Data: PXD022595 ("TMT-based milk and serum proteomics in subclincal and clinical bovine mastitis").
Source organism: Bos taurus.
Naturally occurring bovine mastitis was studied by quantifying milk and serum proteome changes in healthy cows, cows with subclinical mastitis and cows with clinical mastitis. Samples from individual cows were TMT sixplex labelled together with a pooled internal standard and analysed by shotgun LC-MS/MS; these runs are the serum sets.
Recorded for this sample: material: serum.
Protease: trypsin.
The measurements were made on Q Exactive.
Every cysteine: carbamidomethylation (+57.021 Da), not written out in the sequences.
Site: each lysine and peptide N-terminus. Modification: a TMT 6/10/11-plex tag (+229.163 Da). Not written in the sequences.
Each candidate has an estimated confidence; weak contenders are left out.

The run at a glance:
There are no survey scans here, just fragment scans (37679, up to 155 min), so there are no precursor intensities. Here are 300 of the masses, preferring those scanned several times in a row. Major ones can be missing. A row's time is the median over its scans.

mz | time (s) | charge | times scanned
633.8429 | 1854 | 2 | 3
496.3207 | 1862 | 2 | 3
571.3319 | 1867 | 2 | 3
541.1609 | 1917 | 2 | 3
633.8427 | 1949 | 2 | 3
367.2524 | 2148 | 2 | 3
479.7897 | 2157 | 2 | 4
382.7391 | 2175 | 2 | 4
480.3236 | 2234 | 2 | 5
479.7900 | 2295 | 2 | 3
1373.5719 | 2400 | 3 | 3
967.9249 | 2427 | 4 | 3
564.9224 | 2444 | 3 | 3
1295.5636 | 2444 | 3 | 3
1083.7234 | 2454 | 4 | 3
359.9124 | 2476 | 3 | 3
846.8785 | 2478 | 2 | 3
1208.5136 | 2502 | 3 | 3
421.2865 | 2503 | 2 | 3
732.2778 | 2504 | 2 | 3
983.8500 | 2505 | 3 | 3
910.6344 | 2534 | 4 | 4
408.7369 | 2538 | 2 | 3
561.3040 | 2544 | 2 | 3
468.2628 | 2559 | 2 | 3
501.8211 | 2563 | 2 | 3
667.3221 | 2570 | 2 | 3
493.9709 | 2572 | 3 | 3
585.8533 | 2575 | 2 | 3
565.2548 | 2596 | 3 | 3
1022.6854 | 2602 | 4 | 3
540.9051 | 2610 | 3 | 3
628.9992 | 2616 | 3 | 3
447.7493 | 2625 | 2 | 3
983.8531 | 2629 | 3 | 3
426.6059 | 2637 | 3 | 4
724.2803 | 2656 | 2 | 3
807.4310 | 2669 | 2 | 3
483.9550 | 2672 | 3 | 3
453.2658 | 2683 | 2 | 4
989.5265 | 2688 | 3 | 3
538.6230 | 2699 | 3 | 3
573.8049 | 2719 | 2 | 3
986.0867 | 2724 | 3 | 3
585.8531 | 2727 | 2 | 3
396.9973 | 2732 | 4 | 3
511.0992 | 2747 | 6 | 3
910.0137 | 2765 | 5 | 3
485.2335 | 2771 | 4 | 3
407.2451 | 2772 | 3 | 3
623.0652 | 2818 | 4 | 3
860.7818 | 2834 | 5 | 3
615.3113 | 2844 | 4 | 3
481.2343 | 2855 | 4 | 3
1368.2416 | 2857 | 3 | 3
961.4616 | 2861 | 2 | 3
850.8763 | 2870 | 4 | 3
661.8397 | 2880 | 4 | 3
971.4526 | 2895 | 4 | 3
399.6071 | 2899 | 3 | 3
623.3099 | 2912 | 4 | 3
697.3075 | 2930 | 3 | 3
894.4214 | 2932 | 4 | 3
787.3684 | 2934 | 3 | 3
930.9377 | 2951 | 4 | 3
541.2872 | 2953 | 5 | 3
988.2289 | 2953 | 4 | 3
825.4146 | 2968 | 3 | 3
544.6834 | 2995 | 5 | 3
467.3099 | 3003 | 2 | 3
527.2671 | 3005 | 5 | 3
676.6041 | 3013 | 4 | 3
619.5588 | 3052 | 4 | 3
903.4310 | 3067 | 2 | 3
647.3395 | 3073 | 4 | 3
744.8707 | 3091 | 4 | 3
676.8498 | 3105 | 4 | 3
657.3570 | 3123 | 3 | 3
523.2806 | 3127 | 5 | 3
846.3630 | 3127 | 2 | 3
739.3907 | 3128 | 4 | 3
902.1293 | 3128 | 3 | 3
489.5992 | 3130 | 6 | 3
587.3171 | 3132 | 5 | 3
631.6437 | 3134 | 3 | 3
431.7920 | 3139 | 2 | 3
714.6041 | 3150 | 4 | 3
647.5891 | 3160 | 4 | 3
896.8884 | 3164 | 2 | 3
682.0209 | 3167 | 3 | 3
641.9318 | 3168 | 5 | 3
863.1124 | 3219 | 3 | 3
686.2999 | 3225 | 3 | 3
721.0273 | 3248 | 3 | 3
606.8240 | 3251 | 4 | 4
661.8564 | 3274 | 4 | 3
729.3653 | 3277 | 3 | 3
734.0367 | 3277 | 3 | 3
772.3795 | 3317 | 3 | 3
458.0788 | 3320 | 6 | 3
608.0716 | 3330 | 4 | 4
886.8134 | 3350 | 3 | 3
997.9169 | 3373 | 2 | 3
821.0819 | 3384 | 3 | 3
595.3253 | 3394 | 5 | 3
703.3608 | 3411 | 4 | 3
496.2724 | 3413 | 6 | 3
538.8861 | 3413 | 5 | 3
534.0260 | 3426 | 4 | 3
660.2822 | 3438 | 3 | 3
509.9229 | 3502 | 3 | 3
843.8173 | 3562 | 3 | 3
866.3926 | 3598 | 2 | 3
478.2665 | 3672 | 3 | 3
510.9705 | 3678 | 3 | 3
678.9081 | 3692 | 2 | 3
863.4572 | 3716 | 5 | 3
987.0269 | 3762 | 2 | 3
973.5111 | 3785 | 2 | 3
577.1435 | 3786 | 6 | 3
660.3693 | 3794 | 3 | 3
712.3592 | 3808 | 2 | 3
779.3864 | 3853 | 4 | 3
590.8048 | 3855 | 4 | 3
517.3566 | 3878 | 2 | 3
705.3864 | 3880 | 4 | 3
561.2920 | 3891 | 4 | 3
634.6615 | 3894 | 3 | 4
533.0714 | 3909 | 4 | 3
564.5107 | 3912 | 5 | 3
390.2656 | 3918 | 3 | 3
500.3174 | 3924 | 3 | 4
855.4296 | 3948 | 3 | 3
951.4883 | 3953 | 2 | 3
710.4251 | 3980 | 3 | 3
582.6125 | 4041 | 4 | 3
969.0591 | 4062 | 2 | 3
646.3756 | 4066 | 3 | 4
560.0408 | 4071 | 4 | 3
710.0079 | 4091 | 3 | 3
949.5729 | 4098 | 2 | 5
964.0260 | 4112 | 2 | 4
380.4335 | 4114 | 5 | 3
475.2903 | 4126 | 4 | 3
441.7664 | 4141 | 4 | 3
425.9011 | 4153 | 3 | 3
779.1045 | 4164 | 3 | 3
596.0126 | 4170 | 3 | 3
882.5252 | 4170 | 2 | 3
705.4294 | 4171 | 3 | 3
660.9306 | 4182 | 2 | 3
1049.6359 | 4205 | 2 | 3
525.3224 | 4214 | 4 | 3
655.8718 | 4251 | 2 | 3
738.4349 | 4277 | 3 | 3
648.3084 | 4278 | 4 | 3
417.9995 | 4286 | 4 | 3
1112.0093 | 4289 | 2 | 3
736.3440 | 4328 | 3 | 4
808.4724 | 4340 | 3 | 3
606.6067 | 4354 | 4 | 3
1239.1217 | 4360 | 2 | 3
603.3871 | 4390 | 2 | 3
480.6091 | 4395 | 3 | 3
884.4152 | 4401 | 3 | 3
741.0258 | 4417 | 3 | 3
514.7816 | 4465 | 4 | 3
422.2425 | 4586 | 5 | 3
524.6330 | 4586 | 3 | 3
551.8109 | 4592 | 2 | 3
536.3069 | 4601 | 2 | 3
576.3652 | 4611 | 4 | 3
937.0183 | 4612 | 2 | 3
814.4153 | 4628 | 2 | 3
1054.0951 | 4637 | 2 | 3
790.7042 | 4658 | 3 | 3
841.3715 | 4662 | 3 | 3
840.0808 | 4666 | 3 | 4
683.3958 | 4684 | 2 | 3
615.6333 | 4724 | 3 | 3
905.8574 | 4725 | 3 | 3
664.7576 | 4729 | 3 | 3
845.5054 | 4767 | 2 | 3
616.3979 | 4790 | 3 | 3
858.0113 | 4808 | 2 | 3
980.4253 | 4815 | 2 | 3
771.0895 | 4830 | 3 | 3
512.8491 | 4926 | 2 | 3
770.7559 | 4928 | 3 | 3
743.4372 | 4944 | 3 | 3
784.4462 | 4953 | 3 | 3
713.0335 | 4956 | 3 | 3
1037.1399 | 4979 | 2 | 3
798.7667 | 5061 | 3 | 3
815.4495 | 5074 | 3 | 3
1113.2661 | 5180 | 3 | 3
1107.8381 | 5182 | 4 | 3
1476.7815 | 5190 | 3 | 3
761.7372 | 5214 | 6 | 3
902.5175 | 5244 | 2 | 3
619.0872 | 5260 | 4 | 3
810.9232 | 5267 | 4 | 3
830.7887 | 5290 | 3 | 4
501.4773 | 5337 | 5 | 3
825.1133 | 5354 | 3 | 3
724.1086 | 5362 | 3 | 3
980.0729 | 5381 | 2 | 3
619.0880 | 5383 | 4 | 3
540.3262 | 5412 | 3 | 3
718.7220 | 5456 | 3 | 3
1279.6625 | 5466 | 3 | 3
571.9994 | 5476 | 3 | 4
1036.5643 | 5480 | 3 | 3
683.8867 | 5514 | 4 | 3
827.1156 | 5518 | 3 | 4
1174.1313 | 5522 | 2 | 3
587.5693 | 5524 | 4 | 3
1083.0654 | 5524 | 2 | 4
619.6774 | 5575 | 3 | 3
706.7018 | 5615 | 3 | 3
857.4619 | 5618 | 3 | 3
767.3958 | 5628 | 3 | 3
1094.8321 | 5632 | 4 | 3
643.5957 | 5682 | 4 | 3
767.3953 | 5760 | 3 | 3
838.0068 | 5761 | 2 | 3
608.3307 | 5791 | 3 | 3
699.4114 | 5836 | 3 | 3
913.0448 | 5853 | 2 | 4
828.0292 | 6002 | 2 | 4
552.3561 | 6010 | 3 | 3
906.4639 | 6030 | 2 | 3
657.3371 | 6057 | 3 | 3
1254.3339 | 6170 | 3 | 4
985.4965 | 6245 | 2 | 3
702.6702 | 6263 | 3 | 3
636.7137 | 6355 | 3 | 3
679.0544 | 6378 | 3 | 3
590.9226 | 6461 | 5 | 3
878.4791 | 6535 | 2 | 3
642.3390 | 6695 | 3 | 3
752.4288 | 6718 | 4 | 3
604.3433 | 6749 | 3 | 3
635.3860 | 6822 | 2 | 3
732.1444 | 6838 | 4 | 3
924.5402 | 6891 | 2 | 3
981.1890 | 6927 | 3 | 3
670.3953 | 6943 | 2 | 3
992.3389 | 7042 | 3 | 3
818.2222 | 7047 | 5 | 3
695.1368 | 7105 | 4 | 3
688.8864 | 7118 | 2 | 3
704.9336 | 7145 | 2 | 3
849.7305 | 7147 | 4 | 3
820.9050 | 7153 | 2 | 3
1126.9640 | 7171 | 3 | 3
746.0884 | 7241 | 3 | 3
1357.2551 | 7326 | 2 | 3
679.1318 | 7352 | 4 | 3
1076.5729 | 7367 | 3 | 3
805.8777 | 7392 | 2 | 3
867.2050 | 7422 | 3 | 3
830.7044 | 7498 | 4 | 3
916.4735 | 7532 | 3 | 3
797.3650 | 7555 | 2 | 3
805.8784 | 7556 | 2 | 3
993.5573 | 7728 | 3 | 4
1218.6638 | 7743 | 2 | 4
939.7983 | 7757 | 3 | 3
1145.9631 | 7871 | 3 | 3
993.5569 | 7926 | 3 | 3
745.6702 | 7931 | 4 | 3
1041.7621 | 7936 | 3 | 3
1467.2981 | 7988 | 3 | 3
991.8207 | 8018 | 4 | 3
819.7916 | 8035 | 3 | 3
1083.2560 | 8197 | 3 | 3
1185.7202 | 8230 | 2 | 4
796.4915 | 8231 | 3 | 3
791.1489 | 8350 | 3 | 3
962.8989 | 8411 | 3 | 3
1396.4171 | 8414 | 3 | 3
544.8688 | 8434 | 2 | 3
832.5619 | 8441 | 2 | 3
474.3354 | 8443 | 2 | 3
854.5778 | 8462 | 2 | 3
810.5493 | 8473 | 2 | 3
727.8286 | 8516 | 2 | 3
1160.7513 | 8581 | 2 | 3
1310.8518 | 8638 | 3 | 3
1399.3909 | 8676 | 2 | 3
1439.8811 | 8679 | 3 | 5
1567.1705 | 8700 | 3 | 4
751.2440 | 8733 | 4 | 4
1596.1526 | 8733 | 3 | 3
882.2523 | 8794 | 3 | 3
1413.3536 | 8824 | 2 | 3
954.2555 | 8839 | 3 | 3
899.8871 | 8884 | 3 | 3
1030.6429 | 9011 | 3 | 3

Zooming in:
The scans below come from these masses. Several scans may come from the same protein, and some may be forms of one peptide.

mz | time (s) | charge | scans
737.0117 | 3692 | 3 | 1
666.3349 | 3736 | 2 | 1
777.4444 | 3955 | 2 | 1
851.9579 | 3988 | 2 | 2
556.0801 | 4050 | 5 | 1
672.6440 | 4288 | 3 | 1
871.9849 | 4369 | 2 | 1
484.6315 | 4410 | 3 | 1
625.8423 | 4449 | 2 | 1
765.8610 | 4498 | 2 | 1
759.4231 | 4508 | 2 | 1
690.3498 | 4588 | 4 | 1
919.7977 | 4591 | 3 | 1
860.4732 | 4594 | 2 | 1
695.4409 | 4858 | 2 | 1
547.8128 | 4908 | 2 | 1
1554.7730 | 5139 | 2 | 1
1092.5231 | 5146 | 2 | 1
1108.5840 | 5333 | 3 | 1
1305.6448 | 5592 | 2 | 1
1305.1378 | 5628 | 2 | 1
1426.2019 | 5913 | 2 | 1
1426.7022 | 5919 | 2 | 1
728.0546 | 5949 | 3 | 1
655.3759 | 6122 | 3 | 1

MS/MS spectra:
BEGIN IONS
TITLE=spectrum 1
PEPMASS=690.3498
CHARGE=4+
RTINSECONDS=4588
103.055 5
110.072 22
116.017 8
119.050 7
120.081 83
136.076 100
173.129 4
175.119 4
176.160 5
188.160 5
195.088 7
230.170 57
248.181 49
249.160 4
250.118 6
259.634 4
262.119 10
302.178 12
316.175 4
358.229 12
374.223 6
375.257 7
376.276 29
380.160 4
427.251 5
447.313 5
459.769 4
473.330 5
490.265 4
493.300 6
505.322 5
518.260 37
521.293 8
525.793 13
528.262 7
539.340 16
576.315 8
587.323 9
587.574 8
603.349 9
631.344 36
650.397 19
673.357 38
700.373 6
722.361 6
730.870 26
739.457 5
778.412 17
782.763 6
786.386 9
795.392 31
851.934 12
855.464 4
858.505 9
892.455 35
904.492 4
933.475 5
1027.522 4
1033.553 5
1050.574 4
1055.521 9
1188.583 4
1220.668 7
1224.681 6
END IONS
Fragment ions:
376.28,y1 +K
505.32,y2 +E
1050.57,y6
525.79,y6++
576.32,y7++ +T
673.36,y9++ +GH
730.87,y10++ +N(+0.98)
795.39,y11++ +E
851.93,y12++ +L
358.23,b1 +Q
518.26,b2 +C
631.34,b3 +I
778.41,b4 +F
892.46,b5 +N
1055.52,b6 +Y
1033.55,y6-NH3
722.36,y10-NH3++
786.39,y11-H2O++
490.27,a2
603.35,a3
1027.52,a6
195.09,GH internal
262.12,FN internal
110.07,immonium H
120.08,immonium F
136.08,immonium Y
230.17,whole tag
First choice: QCIFNYLEN(+0.98)GHTPYREEK isolated at M+1 [probable, 90%]

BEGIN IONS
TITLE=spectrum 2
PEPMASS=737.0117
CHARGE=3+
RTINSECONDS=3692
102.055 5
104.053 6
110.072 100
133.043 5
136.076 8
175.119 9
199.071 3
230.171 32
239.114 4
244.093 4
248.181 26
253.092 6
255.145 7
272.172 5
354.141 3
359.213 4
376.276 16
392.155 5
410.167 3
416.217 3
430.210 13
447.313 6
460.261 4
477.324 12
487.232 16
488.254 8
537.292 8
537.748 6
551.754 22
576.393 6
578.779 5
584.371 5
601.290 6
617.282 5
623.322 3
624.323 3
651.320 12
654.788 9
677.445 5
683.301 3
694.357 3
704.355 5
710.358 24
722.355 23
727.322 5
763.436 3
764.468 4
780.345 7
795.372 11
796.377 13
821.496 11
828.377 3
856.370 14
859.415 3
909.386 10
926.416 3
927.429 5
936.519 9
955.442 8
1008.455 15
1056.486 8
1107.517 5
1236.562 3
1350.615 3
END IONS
Fragment ions:
175.12,y1 +R
272.17,y2 +P
617.28,y5 +ACN
780.35,y6 +Y
909.39,y7 +E
1008.46,y8 +V
1107.52,y9 +V
1236.56,y10 +E
1350.62,y11 +N
359.21,b1 +E
488.25,b2 +E
651.32,b3 +Y
722.36,b4 +A
859.42,b5 +H
430.21,b5++
487.23,b6++ +N
551.75,b7++ +E
601.29,b8++ +V
255.15,y2-NH3
955.44,b6-H2O
460.26,a2
623.32,a3
694.36,a4
244.09,NE internal
102.06,immonium E
110.07,immonium H
133.04,immonium C(cam)
136.08,immonium Y
230.17,whole tag
First choice: EEYAHNEVVEYACNPR [confident, 99%]

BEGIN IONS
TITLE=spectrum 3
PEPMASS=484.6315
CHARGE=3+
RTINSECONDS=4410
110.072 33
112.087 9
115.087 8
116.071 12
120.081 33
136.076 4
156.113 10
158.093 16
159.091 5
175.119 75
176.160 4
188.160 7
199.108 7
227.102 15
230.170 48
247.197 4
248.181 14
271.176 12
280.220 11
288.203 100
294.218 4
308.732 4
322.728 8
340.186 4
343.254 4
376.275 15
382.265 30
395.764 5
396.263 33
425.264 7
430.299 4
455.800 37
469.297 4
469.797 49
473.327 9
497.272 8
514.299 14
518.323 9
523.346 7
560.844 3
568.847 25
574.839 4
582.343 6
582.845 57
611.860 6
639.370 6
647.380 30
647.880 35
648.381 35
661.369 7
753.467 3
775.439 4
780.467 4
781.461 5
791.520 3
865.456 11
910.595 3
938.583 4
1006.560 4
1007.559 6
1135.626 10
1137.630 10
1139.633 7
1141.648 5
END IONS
Fragment ions:
175.12,y1 +R
288.20,y2 +I
514.30,y4 +PE
661.37,y5 +F
865.46,y7 +GF
294.22,b1++ +K
322.73,b2++ +G
791.52,b3 +F
396.26,b3++
938.58,b4 +F
469.80,b4++
518.32,b5++ +P
582.85,b6++ +E
158.09,y1-NH3
271.18,y2-NH3
497.27,y4-NH3
910.60,a4
199.11,PE-CO internal
227.10,PE internal
340.19,PEI internal
112.09,immonium R-NH3
120.08,immonium F
230.17,whole tag
First choice: KGFFPEIR [confident, 99%]

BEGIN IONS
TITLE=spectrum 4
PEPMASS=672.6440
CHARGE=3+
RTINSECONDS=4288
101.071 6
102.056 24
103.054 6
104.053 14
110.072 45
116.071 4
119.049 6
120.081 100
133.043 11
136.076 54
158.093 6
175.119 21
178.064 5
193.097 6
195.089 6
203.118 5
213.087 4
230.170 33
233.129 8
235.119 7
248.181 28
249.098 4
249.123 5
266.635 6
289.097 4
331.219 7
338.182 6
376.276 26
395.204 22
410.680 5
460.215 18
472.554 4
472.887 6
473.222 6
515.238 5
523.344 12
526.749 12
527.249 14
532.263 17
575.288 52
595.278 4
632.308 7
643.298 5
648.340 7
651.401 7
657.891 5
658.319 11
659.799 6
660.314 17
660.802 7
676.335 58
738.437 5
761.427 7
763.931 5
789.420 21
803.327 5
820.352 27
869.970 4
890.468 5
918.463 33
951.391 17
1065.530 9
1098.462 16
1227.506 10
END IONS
Fragment ions:
175.12,y1 +R
338.18,y2 +Y
395.20,y3 +G
532.26,y4 +H
266.64,y4++
820.35,y6 +CQ
410.68,y6++
951.39,y7 +M
1098.46,y8 +F
1227.51,y9 +E
331.22,b1 +T
575.29,b3 +ED
676.34,b4 +T
789.42,b5 +I
918.46,b6 +E
1065.53,b7 +F
158.09,y1-NH3
515.24,y4-NH3
643.30,y5-NH3
803.33,y6-NH3
658.32,b4-H2O
648.34,a4
761.43,a5
890.47,a6
195.09,HG internal
289.10,CQ internal
101.07,immonium Q
102.06,immonium E
104.05,immonium M
110.07,immonium H
120.08,immonium F
133.04,immonium C(cam)
136.08,immonium Y
230.17,whole tag
First choice: TEDTIEFMCQHGYR [confident, 99%]

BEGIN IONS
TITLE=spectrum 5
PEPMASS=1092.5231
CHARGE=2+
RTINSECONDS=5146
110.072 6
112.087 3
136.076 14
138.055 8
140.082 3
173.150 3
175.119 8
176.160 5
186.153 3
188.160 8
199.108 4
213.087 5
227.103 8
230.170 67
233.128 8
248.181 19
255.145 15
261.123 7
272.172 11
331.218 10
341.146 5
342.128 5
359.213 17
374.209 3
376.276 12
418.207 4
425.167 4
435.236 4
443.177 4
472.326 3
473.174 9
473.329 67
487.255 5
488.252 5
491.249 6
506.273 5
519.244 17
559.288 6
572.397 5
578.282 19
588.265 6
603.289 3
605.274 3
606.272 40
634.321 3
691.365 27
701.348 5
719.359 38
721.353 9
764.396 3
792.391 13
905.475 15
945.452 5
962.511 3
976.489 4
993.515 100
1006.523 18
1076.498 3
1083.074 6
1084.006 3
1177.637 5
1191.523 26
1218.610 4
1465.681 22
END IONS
Fragment ions:
175.12,y1 +R
272.17,y2 +P
435.24,y3 +Y
506.27,y4 +A
993.52,y8
1465.68,y12
359.21,b1 +E
519.24,b2 +C
606.27,b3 +S
719.36,b4 +I
945.45,b6 +PE
1076.50,b7 +M
1191.52,b8 +D
255.15,y2-NH3
418.21,y3-NH3
603.29,y5-NH3
976.49,y8-NH3
588.27,b3-H2O
701.35,b4-H2O
331.22,a1
491.25,a2
578.28,a3
691.37,a4
1084.01,prec-NH3++
199.11,PE-CO internal
213.09,DP internal
227.10,PE internal
233.13,PY-CO internal
261.12,PY internal
374.21,PYL internal
473.17,PEMD internal
488.25,PYLN internal
559.29,PYLNA internal
112.09,immonium R-NH3
136.08,immonium Y
230.17,whole tag
First choice: ECSIPEMDPYLNAYPR [confident, 99%]

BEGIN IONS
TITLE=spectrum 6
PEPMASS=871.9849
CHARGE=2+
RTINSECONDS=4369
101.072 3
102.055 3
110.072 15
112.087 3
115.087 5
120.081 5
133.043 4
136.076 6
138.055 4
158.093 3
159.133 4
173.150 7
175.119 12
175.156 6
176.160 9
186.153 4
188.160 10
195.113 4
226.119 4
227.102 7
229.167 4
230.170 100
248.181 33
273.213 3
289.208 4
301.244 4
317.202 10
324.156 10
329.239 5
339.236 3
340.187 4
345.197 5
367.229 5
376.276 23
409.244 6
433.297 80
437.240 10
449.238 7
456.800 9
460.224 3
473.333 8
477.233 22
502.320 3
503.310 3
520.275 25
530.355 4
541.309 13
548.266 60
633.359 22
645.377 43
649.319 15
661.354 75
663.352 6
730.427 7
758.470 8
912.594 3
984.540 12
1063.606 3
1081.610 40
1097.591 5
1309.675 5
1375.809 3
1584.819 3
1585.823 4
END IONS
Fragment ions:
376.28,y1 +K
433.30,y2 +G
645.38,y4 +PN(+0.98)
1081.61,y8
541.31,y8++
317.20,b1 +S
477.23,b2 +C
548.27,b3 +A
661.35,b4 +L
1097.59,b8
1309.68,b10 +PN(+0.98)
1063.61,y8-H2O
289.21,a1
449.24,a2
520.28,a3
633.36,a4
195.11,PP internal
227.10,PE internal
324.16,PPE internal
340.19,PEL internal
437.24,LPPE internal
649.32,PPELPN(+0.98) internal
102.06,immonium E
133.04,immonium C(cam)
230.17,whole tag
First choice: SCALPPELPN(+0.98)GK isolated at M+1 [probable, 90%]

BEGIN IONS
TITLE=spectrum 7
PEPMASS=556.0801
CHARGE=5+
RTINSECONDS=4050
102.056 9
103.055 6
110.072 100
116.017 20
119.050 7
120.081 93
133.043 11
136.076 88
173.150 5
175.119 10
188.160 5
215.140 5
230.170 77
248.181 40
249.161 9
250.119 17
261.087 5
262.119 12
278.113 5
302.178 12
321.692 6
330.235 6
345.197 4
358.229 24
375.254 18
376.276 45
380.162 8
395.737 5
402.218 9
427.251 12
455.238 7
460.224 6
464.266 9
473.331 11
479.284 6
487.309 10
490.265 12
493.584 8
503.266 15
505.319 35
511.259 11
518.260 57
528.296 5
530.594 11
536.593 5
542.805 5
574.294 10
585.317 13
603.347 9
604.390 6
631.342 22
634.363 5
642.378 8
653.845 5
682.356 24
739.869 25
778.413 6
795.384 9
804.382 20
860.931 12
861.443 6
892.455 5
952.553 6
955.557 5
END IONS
Fragment ions:
376.28,y1 +K
505.32,y2 +E
634.36,y3 +E
395.74,y4++ +R
464.27,y5++ +H
528.30,y6++ +Q
585.32,y7++ +N
653.85,y8++ +H
682.36,y9++ +G
455.24,y9+++
739.87,y10++ +N(+0.98)
493.58,y10+++
804.38,y11++ +E
536.59,y11+++
860.93,y12++ +L
574.29,y12+++
358.23,b1 +Q
518.26,b2 +C
631.34,b3 +I
778.41,b4 +F
892.46,b5 +N
487.31,y2-H2O
795.38,y11-H2O++
330.24,a1
490.27,a2
603.35,a3
250.12,NY-CO internal
262.12,FN internal
278.11,NY internal
102.06,immonium E
110.07,immonium H
120.08,immonium F
133.04,immonium C(cam)
136.08,immonium Y
230.17,whole tag
First choice: QCIFNYLEN(+0.98)GHNQHREEK isolated at M+1 [probable, 90%]

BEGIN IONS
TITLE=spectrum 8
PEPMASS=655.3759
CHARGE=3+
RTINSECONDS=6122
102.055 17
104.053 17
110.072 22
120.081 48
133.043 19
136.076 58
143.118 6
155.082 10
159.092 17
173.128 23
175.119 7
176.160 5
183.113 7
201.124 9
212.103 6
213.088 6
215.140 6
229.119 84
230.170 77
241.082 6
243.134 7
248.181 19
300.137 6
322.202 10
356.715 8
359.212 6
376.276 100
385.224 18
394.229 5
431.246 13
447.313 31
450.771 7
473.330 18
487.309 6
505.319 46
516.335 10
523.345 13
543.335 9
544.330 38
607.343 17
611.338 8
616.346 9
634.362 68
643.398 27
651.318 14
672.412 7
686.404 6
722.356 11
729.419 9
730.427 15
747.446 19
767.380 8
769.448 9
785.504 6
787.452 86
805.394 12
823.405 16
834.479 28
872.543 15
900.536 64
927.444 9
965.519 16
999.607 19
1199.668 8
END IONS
Fragment ions:
376.28,y1 +K
505.32,y2 +E
634.36,y3 +E
747.45,y4 +I
834.48,y5 +S
965.52,y6 +M
431.25,b2 +SN
544.33,b3 +L
643.40,b4 +V
730.43,b5 +S
787.45,b6 +G
900.54,b7 +L
999.61,b8 +V
487.31,y2-H2O
616.35,y3-H2O
769.45,b6-H2O
1199.67,b10-H2O
516.34,a3
872.54,a7
173.13,SI-CO internal
183.11,SI-H2O internal
201.12,SI internal
215.14,IE-CO internal
243.13,IE internal
102.06,immonium E
104.05,immonium M
230.17,whole tag
First choice: SNLVSGLVMSIEEK [confident, 99%]

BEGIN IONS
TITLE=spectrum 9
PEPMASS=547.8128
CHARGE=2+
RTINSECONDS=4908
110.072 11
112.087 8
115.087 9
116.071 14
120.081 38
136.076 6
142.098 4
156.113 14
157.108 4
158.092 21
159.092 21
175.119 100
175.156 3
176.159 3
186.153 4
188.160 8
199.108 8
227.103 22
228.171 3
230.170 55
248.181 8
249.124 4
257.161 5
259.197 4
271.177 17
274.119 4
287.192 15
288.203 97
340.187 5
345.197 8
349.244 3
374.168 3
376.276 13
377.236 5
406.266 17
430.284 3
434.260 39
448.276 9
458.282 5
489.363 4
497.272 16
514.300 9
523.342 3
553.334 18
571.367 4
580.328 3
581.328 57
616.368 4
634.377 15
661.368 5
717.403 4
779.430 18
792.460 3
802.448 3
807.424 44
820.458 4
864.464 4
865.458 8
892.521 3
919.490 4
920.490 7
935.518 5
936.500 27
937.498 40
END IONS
Relative to scan 3, the neutral mass is about 357.26 Da lighter. Recurring here: scan 3's y1, y2, y4 and y5. Moved by the same mass: scan 3's b3 to 434.26 (b2 here), b4 to 581.33 (b3 here).
Fragment ions:
175.12,y1 +R
288.20,y2 +I
514.30,y4 +PE
661.37,y5 +F
287.19,b1 +G
434.26,b2 +F
581.33,b3 +F
807.42,b5 +PE
157.11,y1-H2O
158.09,y1-NH3
271.18,y2-NH3
497.27,y4-NH3
259.20,a1
406.27,a2
553.33,a3
779.43,a5
199.11,PE-CO internal
227.10,PE internal
340.19,PEI internal
374.17,FPE internal
112.09,immonium R-NH3
120.08,immonium F
230.17,whole tag
First choice: GFFPEIR [confident, 98%]

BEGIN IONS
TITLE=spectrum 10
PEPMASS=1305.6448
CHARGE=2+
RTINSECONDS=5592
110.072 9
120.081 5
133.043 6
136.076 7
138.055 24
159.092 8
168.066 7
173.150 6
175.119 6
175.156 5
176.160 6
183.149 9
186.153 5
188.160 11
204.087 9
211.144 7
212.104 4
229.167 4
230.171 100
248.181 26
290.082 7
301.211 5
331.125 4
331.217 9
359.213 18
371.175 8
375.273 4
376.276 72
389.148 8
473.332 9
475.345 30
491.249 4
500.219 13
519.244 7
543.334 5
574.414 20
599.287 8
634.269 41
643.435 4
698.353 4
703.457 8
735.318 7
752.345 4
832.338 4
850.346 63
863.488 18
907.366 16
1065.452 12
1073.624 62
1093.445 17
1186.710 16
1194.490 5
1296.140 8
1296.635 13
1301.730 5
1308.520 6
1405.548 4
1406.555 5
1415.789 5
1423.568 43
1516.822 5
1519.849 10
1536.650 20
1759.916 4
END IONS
Fragment ions:
376.28,y1 +K
475.35,y2 +V
574.41,y3 +V
703.46,y4 +E
863.49,y5 +C
1073.62,y7 +PI
1186.71,y8 +I
1301.73,y9 +D
1415.79,y10 +N
1516.82,y11 +T
1759.92,y13 +GW
359.21,b1 +E
519.24,b2 +C
634.27,b3 +D
735.32,b4 +T
850.35,b5 +N(+0.98)
907.37,b6 +G
1093.45,b7 +W
1194.49,b8 +T
1423.57,b10 +ND
1536.65,b11 +I
832.34,b5-H2O
1405.55,b10-H2O
331.22,a1
491.25,a2
1065.45,a7
1296.14,prec-H2O++
1296.64,prec-NH3++
183.15,IP-CO internal
211.14,IP internal
290.08,CE internal
331.13,TND internal
371.18,PIC internal
389.15,CEV internal
500.22,PICE internal
599.29,PICEV internal
698.35,PICEVV internal
133.04,immonium C(cam)
159.09,immonium W
230.17,whole tag
1406.56,b10-H2O M+1
First choice: ECDTN(+0.98)GWTNDIPICEVVK isolated at M+1 [probable, 90%]

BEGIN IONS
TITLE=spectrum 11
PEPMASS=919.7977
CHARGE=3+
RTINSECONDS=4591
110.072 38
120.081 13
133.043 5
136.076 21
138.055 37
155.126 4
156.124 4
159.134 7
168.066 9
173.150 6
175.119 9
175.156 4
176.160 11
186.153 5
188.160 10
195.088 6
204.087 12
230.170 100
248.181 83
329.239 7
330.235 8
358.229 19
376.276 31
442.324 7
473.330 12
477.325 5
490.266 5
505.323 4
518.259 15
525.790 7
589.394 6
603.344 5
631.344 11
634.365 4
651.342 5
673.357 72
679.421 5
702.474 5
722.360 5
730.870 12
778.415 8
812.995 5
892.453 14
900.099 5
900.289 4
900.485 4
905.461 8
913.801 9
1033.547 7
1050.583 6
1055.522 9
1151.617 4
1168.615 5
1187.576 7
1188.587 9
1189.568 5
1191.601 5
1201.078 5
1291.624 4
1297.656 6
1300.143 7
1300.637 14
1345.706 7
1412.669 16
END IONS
Fragment ions:
376.28,y1 +K
505.32,y2 +E
634.37,y3 +E
1050.58,y6 +PYR
525.79,y6++
1151.62,y7 +T
1345.71,y9 +GH
673.36,y9++
730.87,y10++ +N(+0.98)
358.23,b1 +Q
518.26,b2 +C
631.34,b3 +I
778.42,b4 +F
892.45,b5 +N
1055.52,b6 +Y
1168.62,b7 +L
1297.66,b8 +E
1412.67,b9 +N(+0.98)
1033.55,y6-NH3
722.36,y10-NH3++
330.24,a1
490.27,a2
603.34,a3
913.80,prec-H2O+++
195.09,GH internal
110.07,immonium H
120.08,immonium F
133.04,immonium C(cam)
136.08,immonium Y
230.17,whole tag
First choice: QCIFNYLEN(+0.98)GHTPYREEK [confident, 99%]

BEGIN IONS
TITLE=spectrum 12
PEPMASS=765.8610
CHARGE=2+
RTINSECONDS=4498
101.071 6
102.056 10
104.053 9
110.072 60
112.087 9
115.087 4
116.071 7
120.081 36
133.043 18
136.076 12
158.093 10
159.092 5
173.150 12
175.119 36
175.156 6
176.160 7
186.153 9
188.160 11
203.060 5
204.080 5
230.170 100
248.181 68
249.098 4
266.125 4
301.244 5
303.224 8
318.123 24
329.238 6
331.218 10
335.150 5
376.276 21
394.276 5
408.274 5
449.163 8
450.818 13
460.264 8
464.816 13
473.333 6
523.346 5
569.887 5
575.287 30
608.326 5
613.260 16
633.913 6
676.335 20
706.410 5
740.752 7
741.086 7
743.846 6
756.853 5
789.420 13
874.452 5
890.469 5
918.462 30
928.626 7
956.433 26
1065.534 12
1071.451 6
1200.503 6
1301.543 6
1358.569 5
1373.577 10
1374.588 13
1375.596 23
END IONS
Fragment ions:
175.12,y1 +R
335.15,y2 +C
613.26,y4 +FM
956.43,y7 +TIE
1071.45,y8 +D
1200.50,y9 +E
331.22,b1 +T
460.26,b2 +E
575.29,b3 +D
676.34,b4 +T
789.42,b5 +I
918.46,b6 +E
1065.53,b7 +F
158.09,y1-NH3
318.12,y2-NH3
449.16,y3-NH3
303.22,a1
890.47,a6
756.85,prec-H2O++
102.06,immonium E
104.05,immonium M
112.09,immonium R-NH3
120.08,immonium F
133.04,immonium C(cam)
230.17,whole tag
First choice: TEDTIEFMCR [confident, 99%]

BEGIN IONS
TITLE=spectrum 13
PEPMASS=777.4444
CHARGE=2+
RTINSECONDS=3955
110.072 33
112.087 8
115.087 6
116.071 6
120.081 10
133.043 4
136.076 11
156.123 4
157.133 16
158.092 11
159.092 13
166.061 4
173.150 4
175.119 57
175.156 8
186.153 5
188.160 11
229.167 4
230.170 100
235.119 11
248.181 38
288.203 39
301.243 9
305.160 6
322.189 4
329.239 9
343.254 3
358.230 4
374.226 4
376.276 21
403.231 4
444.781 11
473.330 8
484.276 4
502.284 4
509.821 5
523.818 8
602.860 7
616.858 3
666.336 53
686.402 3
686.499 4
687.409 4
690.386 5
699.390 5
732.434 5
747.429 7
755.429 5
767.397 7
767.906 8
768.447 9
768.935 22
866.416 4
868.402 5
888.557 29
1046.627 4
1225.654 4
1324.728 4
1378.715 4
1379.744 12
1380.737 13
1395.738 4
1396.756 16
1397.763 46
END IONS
Fragment ions:
175.12,y1 +R
322.19,y2 +F
305.16,y4++ +TW
666.34,y5 +G
868.40,y7 +SD
1225.65,y8 +K
329.24,b1 +V
686.50,b2 +K
888.56,b4 +SD
444.78,b4++
1046.63,b6 +GT
523.82,b6++
616.86,b7++ +W
690.39,b8++ +F
158.09,y1-NH3
301.24,a1
768.45,prec-H2O++
768.94,prec-NH3++
112.09,immonium R-NH3
120.08,immonium F
159.09,immonium W
230.17,whole tag
First choice: VKSDGTWFR [confident, 99%]

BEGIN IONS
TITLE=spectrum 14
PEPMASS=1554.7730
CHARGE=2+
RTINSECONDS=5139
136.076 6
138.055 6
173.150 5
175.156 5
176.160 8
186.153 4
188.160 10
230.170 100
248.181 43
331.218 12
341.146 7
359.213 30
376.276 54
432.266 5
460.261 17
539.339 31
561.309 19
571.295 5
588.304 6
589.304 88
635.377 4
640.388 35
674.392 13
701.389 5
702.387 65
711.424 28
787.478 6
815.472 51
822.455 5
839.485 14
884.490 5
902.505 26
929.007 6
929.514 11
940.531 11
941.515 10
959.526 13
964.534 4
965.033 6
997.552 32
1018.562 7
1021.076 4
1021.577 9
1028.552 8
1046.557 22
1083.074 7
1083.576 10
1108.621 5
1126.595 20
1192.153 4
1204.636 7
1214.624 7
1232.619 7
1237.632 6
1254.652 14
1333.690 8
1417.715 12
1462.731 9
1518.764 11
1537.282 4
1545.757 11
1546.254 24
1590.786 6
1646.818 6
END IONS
Fragment ions:
376.28,y1 +K
539.34,y2 +Y
640.39,y3 +T
711.42,y4 +A
839.49,y5 +Q
940.53,y6 +T
997.55,y7 +G
1126.60,y8 +E
1254.65,y9 +Q
1417.72,y10 +Y
1518.76,y11 +T
1646.82,y12 +Q
359.21,b1 +E
460.26,b2 +T
589.30,b3 +E
702.39,b4 +I
815.47,b5 +L
902.51,b6 +S
959.53,b7 +G
1046.56,b8 +S
1333.69,b10 +WT
1462.73,b11 +E
1590.79,b12 +Q
822.46,y5-NH3
1237.63,y9-NH3
571.30,b3-H2O
884.49,b6-H2O
941.52,b7-H2O
1028.55,b8-H2O
1214.62,b9-H2O
331.22,a1
432.27,a2
561.31,a3
674.39,a4
787.48,a5
1018.56,a8
1545.76,prec-H2O++
1546.25,prec-NH3++
136.08,immonium Y
230.17,whole tag
First choice: ETEILSGSWTEQTYQEGTQATYK [confident, 99%]

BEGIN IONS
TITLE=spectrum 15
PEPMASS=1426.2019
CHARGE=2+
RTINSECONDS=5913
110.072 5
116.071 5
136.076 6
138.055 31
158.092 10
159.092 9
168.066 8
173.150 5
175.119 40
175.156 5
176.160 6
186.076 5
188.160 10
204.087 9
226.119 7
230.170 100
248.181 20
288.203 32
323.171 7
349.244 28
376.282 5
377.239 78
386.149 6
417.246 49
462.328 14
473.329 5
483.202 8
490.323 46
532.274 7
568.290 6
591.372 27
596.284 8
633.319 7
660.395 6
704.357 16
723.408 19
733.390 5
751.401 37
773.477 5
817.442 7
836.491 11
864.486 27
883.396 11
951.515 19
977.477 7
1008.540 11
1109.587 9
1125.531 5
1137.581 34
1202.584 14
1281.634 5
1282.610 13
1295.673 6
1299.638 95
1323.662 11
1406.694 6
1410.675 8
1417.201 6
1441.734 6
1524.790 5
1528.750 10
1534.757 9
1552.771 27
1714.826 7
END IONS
Fragment ions:
175.12,y1 +R
288.20,y2 +L
417.25,y3 +E
532.27,y4 +D
633.32,y5 +T
704.36,y6 +A
817.44,y7 +I
977.48,y8 +C
1202.58,y10 +PQ
1299.64,y11 +P
1528.75,y13 +TQ
1714.83,y14 +W
377.24,b1 +F
490.32,b2 +I
591.37,b3 +T
751.40,b4 +C
864.49,b5 +I
951.52,b6 +S
1008.54,b7 +G
1137.58,b8 +E
1323.66,b9 +W
1552.77,b11 +TQ
158.09,y1-NH3
1281.63,y11-H2O
1282.61,y11-NH3
1410.68,y12-NH3
733.39,b4-H2O
1406.69,b10-H2O
1534.76,b11-H2O
349.24,a1
462.33,a2
723.41,a4
836.49,a5
1109.59,a8
1295.67,a9
1417.20,prec-H2O++
226.12,QP internal
323.17,QPP internal
386.15,PQC internal
483.20,PPQC internal
596.28,PPQCI internal
159.09,immonium W
230.17,whole tag
First choice: FITCISGEWTQPPQCIATDELR [confident, 99%]

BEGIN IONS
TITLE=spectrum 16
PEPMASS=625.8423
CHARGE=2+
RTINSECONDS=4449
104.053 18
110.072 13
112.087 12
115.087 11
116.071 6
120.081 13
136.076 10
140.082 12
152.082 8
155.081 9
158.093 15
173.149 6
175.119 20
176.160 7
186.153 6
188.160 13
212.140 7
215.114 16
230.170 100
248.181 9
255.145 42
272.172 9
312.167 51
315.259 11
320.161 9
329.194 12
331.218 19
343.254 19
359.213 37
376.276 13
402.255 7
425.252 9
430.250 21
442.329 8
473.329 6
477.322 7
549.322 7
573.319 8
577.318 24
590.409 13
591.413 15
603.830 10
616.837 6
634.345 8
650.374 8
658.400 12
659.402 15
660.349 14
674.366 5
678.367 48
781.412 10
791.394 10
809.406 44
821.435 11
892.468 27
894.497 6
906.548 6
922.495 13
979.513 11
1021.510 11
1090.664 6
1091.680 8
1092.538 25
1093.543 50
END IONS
Fragment ions:
175.12,y1 +R
272.17,y2 +P
329.19,y3 +G
573.32,y5 +MI
674.37,y6 +T
821.44,y7 +F
892.47,y8 +A
359.21,b1 +E
430.25,b2 +A
577.32,b3 +F
678.37,b4 +T
809.41,b5 +M
922.50,b6 +I
979.51,b7 +G
158.09,y1-NH3
255.15,y2-NH3
312.17,y3-NH3
425.25,y4-NH3
660.35,b4-H2O
791.39,b5-H2O
331.22,a1
402.26,a2
549.32,a3
650.37,a4
781.41,a5
894.50,a6
616.84,prec-H2O++
155.08,GP internal
320.16,AFT internal
104.05,immonium M
112.09,immonium R-NH3
120.08,immonium F
230.17,whole tag
First choice: EAFTMIGPR [confident, 99%]

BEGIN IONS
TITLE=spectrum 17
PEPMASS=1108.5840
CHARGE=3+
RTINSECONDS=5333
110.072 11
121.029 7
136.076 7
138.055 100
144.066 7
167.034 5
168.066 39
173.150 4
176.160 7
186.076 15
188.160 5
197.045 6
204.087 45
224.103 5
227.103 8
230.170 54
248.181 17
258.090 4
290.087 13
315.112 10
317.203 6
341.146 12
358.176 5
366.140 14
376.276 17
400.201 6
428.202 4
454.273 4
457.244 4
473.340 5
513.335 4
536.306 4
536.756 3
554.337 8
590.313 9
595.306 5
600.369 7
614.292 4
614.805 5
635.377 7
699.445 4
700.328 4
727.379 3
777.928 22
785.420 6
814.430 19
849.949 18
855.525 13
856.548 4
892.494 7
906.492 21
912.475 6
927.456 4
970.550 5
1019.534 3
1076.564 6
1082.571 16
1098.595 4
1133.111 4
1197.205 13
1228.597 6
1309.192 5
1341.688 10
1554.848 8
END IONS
Fragment ions:
376.28,y1 +K
513.34,y2 +H
600.37,y3 +S
855.53,y6 +GVV
970.55,y7 +N(+0.98)
1554.85,y12
777.93,y12++
1076.56,y18++
590.31,b3 +WSS
912.48,b6 +PPQ
1228.60,b9 +CVG
1341.69,b10 +L
110.07,immonium H
136.08,immonium Y
230.17,whole tag
First choice: WSSPPQCVGLPCGLPPYVQN(+0.98)GVVSHK isolated at M+1 [probable, 90%]

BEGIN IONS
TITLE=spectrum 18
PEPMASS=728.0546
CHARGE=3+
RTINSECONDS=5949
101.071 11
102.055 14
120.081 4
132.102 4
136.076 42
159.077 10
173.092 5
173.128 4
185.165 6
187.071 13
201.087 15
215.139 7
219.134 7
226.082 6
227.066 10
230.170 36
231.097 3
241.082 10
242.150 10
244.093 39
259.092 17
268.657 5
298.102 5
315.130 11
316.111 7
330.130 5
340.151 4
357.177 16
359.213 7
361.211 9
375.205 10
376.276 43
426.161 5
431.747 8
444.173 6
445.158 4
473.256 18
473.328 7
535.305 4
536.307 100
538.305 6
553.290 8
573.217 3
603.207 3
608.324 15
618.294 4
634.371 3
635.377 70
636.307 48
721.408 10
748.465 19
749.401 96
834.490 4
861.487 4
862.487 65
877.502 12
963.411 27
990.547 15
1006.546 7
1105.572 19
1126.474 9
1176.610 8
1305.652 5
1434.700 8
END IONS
Fragment ions:
376.28,y1 +K
536.31,y2 +C
268.66,y2++
635.38,y3 +V
748.47,y4 +I
877.50,y5 +E
1006.55,y6 +E
359.21,b1 +E
473.26,b2 +N
749.40,b4 +YL
862.49,b5 +I
990.55,b6 +Q
1105.57,b7 +D
1176.61,b8 +A
1305.65,b9 +E
1434.70,b10 +E
608.32,a3
721.41,a4
834.49,a5
159.08,DA-CO internal
173.09,AE-CO internal
187.07,DA internal
201.09,AE internal
231.10,EE-CO internal
241.08,EE-H2O internal
242.15,IQ internal
244.09,QD internal
259.09,EE internal
298.10,DAE-H2O internal
315.13,QDA internal
316.11,DAE internal
330.13,AEE internal
357.18,IQD internal
444.17,QDAE internal
445.16,DAEE internal
101.07,immonium Q
102.06,immonium E
136.08,immonium Y
230.17,whole tag
First choice: ENYLIQDAEEIVCK [confident, 99%]

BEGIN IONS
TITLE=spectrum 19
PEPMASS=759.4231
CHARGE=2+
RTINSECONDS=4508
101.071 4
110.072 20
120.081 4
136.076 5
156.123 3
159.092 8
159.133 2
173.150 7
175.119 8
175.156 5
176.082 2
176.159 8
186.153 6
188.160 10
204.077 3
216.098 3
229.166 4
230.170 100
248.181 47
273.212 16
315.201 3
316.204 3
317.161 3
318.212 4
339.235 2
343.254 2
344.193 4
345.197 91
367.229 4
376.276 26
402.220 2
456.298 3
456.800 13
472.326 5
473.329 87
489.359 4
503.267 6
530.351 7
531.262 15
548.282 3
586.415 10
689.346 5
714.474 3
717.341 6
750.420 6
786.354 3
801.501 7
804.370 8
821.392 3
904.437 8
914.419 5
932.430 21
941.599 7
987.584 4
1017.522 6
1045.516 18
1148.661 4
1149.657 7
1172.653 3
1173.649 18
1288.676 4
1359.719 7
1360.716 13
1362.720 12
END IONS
Fragment ions:
376.28,y1 +K
473.33,y2 +P
586.42,y3 +L
714.47,y4 +Q
801.50,y5 +S
987.58,y6 +W
1173.65,y8 +GE
345.20,b1 +N(+0.98)
402.22,b2 +G
531.26,b3 +E
717.34,b4 +W
804.37,b5 +S
932.43,b6 +Q
1045.52,b7 +L
456.30,y2-NH3
914.42,b6-H2O
503.27,a3
689.35,a4
904.44,a6
1017.52,a7
750.42,prec-H2O++
216.10,SQ internal
101.07,immonium Q
159.09,immonium W
230.17,whole tag
First choice: N(+0.98)GEWSQLPK [confident, 99%]

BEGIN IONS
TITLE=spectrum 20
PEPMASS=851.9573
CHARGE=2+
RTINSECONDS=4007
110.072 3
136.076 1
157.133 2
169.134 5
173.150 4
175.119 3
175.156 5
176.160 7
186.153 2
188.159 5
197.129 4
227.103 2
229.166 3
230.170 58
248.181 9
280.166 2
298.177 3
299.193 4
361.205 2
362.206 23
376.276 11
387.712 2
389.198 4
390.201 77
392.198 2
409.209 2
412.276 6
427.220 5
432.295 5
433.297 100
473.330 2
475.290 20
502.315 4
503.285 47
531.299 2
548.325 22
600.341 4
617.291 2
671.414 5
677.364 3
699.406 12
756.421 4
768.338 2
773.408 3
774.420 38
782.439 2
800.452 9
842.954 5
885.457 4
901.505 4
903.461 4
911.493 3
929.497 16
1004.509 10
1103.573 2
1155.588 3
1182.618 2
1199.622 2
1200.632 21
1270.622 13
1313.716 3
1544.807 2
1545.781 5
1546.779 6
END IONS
Fragment ions:
376.28,y1 +K
433.30,y2 +G
548.33,y3 +N(+0.98)
677.36,y4 +E
774.42,y5 +P
387.71,y5++
903.46,y6 +E
1004.51,y7 +T
1103.57,y8 +V
1200.63,y9 +P
1313.72,y10 +L
390.20,b1 +C
503.29,b2 +L
600.34,b3 +P
699.41,b4 +V
800.45,b5 +T
929.50,b6 +E
1155.59,b8 +PE
1270.62,b9 +N(+0.98)
531.30,y3-NH3
885.46,y6-H2O
1182.62,y9-H2O
782.44,b5-H2O
911.49,b6-H2O
362.21,a1
475.29,a2
671.41,a4
901.51,a6
842.95,prec-H2O++
169.13,PV-CO internal
197.13,PV internal
227.10,EP internal
280.17,PVT-H2O internal
298.18,PVT internal
427.22,PVTE internal
230.17,whole tag
First choice: CLPVTEPEN(+0.98)GK [confident, 99%]

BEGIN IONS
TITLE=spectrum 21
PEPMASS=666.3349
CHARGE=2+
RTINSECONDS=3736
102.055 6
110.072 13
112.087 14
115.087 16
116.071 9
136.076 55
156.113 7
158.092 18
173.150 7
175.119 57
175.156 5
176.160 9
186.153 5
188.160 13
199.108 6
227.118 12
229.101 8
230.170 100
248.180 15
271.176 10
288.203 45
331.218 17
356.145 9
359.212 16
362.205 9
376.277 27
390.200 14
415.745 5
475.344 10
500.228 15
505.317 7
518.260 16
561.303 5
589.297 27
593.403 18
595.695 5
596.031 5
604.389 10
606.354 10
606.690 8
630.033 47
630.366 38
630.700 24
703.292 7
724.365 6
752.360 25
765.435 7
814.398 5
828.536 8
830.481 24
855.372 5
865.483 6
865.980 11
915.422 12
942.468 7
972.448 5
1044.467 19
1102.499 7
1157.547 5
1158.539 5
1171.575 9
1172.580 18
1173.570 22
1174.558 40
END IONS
Fragment ions:
175.12,y1 +R
288.20,y2 +L
942.47,y7
390.20,b1 +C
518.26,b2 +Q
589.30,b3 +A
752.36,b4 +Y
915.42,b5 +Y
1044.47,b6 +E
1157.55,b7 +L
158.09,y1-NH3
271.18,y2-NH3
362.21,a1
561.30,a3
724.37,a4
102.06,immonium E
112.09,immonium R-NH3
136.08,immonium Y
230.17,whole tag
First choice: CQAYYELR [confident, 99%]

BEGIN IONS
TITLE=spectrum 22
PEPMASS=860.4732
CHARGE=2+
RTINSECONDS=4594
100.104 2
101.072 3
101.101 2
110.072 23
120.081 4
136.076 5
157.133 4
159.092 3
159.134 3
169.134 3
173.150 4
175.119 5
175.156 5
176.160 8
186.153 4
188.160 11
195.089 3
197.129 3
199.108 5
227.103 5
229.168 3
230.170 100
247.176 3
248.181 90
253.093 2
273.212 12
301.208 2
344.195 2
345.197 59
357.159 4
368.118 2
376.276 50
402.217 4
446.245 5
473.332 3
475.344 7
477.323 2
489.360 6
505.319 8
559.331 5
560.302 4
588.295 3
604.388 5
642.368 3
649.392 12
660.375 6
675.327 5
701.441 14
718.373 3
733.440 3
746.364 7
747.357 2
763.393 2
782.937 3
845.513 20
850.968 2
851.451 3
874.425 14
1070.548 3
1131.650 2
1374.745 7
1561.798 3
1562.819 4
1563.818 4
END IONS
Fragment ions:
376.28,y1 +K
489.36,y2 +I
649.39,y3 +C
845.51,y5 +PV
1131.65,y8 +SAQ
1374.75,y10 +GW
345.20,b1 +N(+0.98)
402.22,b2 +G
588.30,b3 +W
675.33,b4 +S
746.36,b5 +A
874.43,b6 +Q
1070.55,b8 +PV
560.30,a3
718.37,a5
850.97,prec-H2O++
851.45,prec-NH3++
357.16,PVC internal
101.07,immonium Q
159.09,immonium W
230.17,whole tag
First choice: N(+0.98)GWSAQPVCIK isolated at M+1 [probable, 90%]

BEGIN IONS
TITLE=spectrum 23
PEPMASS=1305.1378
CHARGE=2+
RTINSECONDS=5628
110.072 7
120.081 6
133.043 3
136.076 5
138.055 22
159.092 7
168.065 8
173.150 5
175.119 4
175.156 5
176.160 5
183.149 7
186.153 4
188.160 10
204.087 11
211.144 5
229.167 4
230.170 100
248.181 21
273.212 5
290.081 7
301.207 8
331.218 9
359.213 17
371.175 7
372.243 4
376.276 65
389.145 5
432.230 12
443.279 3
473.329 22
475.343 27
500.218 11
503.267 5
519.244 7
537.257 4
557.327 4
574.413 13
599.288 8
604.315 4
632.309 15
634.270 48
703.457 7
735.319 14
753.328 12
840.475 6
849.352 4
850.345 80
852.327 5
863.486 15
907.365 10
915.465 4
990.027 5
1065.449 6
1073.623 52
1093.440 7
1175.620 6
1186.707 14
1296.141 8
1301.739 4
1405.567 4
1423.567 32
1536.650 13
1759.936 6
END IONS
Fragment ions:
376.28,y1 +K
475.34,y2 +V
574.41,y3 +V
703.46,y4 +E
863.49,y5 +C
1073.62,y7 +PI
1186.71,y8 +I
1301.74,y9 +D
1759.94,y13
359.21,b1 +E
519.24,b2 +C
634.27,b3 +D
735.32,b4 +T
850.35,b5 +N(+0.98)
907.37,b6 +G
1093.44,b7 +W
1423.57,b10 +TND
1536.65,b11 +I
331.22,a1
1065.45,a7
1296.14,prec-H2O++
183.15,IP-CO internal
211.14,IP internal
290.08,CE internal
371.18,PIC internal
500.22,PICE internal
599.29,PICEV internal
133.04,immonium C(cam)
159.09,immonium W
230.17,whole tag
First choice: ECDTN(+0.98)GWTNDIPICEVVK [confident, 99%]

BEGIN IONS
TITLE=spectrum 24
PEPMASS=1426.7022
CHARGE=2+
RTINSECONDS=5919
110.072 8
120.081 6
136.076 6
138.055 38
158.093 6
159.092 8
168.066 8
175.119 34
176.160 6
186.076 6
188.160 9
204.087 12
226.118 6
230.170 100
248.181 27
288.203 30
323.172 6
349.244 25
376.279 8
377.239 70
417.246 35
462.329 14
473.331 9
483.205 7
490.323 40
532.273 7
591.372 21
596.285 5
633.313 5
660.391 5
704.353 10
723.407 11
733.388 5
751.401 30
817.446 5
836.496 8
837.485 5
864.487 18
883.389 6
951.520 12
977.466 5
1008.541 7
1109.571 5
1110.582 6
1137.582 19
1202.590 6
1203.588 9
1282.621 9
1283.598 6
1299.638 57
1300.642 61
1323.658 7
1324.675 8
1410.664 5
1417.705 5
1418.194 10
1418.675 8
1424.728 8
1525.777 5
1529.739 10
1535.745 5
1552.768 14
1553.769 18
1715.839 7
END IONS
Fragment ions:
175.12,y1 +R
288.20,y2 +L
417.25,y3 +E
532.27,y4 +D
704.35,y6 +AT
817.45,y7 +I
977.47,y8 +C
1202.59,y10 +PQ
1299.64,y11 +P
377.24,b1 +F
490.32,b2 +I
591.37,b3 +T
751.40,b4 +C
864.49,b5 +I
951.52,b6 +S
1008.54,b7 +G
1137.58,b8 +E
1323.66,b9 +W
1552.77,b11 +TQ
158.09,y1-NH3
1282.62,y11-NH3
1410.66,y12-NH3
733.39,b4-H2O
1535.75,b11-NH3
349.24,a1
462.33,a2
723.41,a4
836.50,a5
226.12,QP internal
323.17,QPP internal
483.21,PPQC internal
596.29,PPQCI internal
120.08,immonium F
159.09,immonium W
230.17,whole tag
1203.59,y10 M+1
1300.64,y11 M+1
1553.77,b11 M+1
First choice: FITCISGEWTQPPQCIATDELR isolated at M+1 [likely, 80%] / FITCISGEWTQ(+0.98)PPQCIATDELR [unlikely, 10%]

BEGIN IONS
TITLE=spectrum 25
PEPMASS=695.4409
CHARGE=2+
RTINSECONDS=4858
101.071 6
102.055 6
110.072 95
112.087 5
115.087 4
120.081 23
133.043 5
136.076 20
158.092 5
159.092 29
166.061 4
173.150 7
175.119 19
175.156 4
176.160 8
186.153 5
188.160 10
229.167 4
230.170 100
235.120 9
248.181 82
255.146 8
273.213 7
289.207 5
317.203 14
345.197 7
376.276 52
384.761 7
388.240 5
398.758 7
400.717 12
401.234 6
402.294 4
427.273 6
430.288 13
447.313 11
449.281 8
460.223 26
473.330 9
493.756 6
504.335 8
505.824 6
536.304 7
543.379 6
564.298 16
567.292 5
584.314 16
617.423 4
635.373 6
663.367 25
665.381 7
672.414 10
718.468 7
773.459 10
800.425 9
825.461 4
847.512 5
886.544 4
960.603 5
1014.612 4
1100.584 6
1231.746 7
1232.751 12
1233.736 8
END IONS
Fragment ions:
376.28,y1 +K
504.34,y2 +Q
617.42,y3 +L
718.47,y4 +T
847.51,y5 +E
960.60,y6 +L
317.20,b1 +S
430.29,b2 +L
543.38,b3 +L
672.41,b4 +E
773.46,b5 +T
886.54,b6 +L
1014.61,b7 +Q
289.21,a1
402.29,a2
101.07,immonium Q
102.06,immonium E
230.17,whole tag
First choice: SLLETLQK [confident, 99%]

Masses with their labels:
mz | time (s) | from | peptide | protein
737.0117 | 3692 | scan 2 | EEYAHNEVVEYACNPR | CFH
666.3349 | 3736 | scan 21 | CQAYYELR | CFH
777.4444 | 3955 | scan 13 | VKSDGTWFR | CFH
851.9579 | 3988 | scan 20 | CLPVTEPEN(+0.98)GK | CFH
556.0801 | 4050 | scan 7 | QCIFNYLEN(+0.98)GHNQHREEK isolated at M+1 | a variant or close relative of CFH
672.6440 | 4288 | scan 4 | TEDTIEFMCQHGYR | CFH
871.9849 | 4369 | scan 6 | SCALPPELPN(+0.98)GK isolated at M+1 | CFH
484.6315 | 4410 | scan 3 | KGFFPEIR | CFH
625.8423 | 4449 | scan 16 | EAFTMIGPR | CFH
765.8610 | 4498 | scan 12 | TEDTIEFMCR | a variant or close relative of CFH
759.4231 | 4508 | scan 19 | N(+0.98)GEWSQLPK | CFH
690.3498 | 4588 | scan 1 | QCIFNYLEN(+0.98)GHTPYREEK isolated at M+1 | CFH
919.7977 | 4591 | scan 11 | QCIFNYLEN(+0.98)GHTPYREEK | CFH
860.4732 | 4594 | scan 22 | N(+0.98)GWSAQPVCIK isolated at M+1 | CFH
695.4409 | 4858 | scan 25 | SLLETLQK | PCYOX1
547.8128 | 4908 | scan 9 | GFFPEIR | CFH
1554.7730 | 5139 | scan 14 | ETEILSGSWTEQTYQEGTQATYK | CFH
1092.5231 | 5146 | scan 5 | ECSIPEMDPYLNAYPR | CFH
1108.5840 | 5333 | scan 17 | WSSPPQCVGLPCGLPPYVQN(+0.98)GVVSHK isolated at M+1 | CFH
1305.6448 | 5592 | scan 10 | ECDTN(+0.98)GWTNDIPICEVVK isolated at M+1 | CFH
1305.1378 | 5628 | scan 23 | ECDTN(+0.98)GWTNDIPICEVVK | CFH
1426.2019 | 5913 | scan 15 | FITCISGEWTQPPQCIATDELR | CFH
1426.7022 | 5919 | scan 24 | FITCISGEWTQPPQCIATDELR isolated at M+1 (modification uncertain) | CFH
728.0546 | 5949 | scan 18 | ENYLIQDAEEIVCK | CFH
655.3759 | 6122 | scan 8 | SNLVSGLVMSIEEK | PCYOX1

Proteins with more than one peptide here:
- Scans 1, 2, 3, 4, 5, 6, 7, 9, 10, 11, 12, 13, 14, 15, 16, 17, 18, 19, 20, 21, 22, 23 and 24: 20 peptides of Complement factor H (CFH, Q28085) or of its close relatives.
- Scans 8 and 25: 2 peptides of Prenylcysteine oxidase 1 (PCYOX1, F1N2K1). These scans cover residues 201-208 and 270-283 of its 508 residues.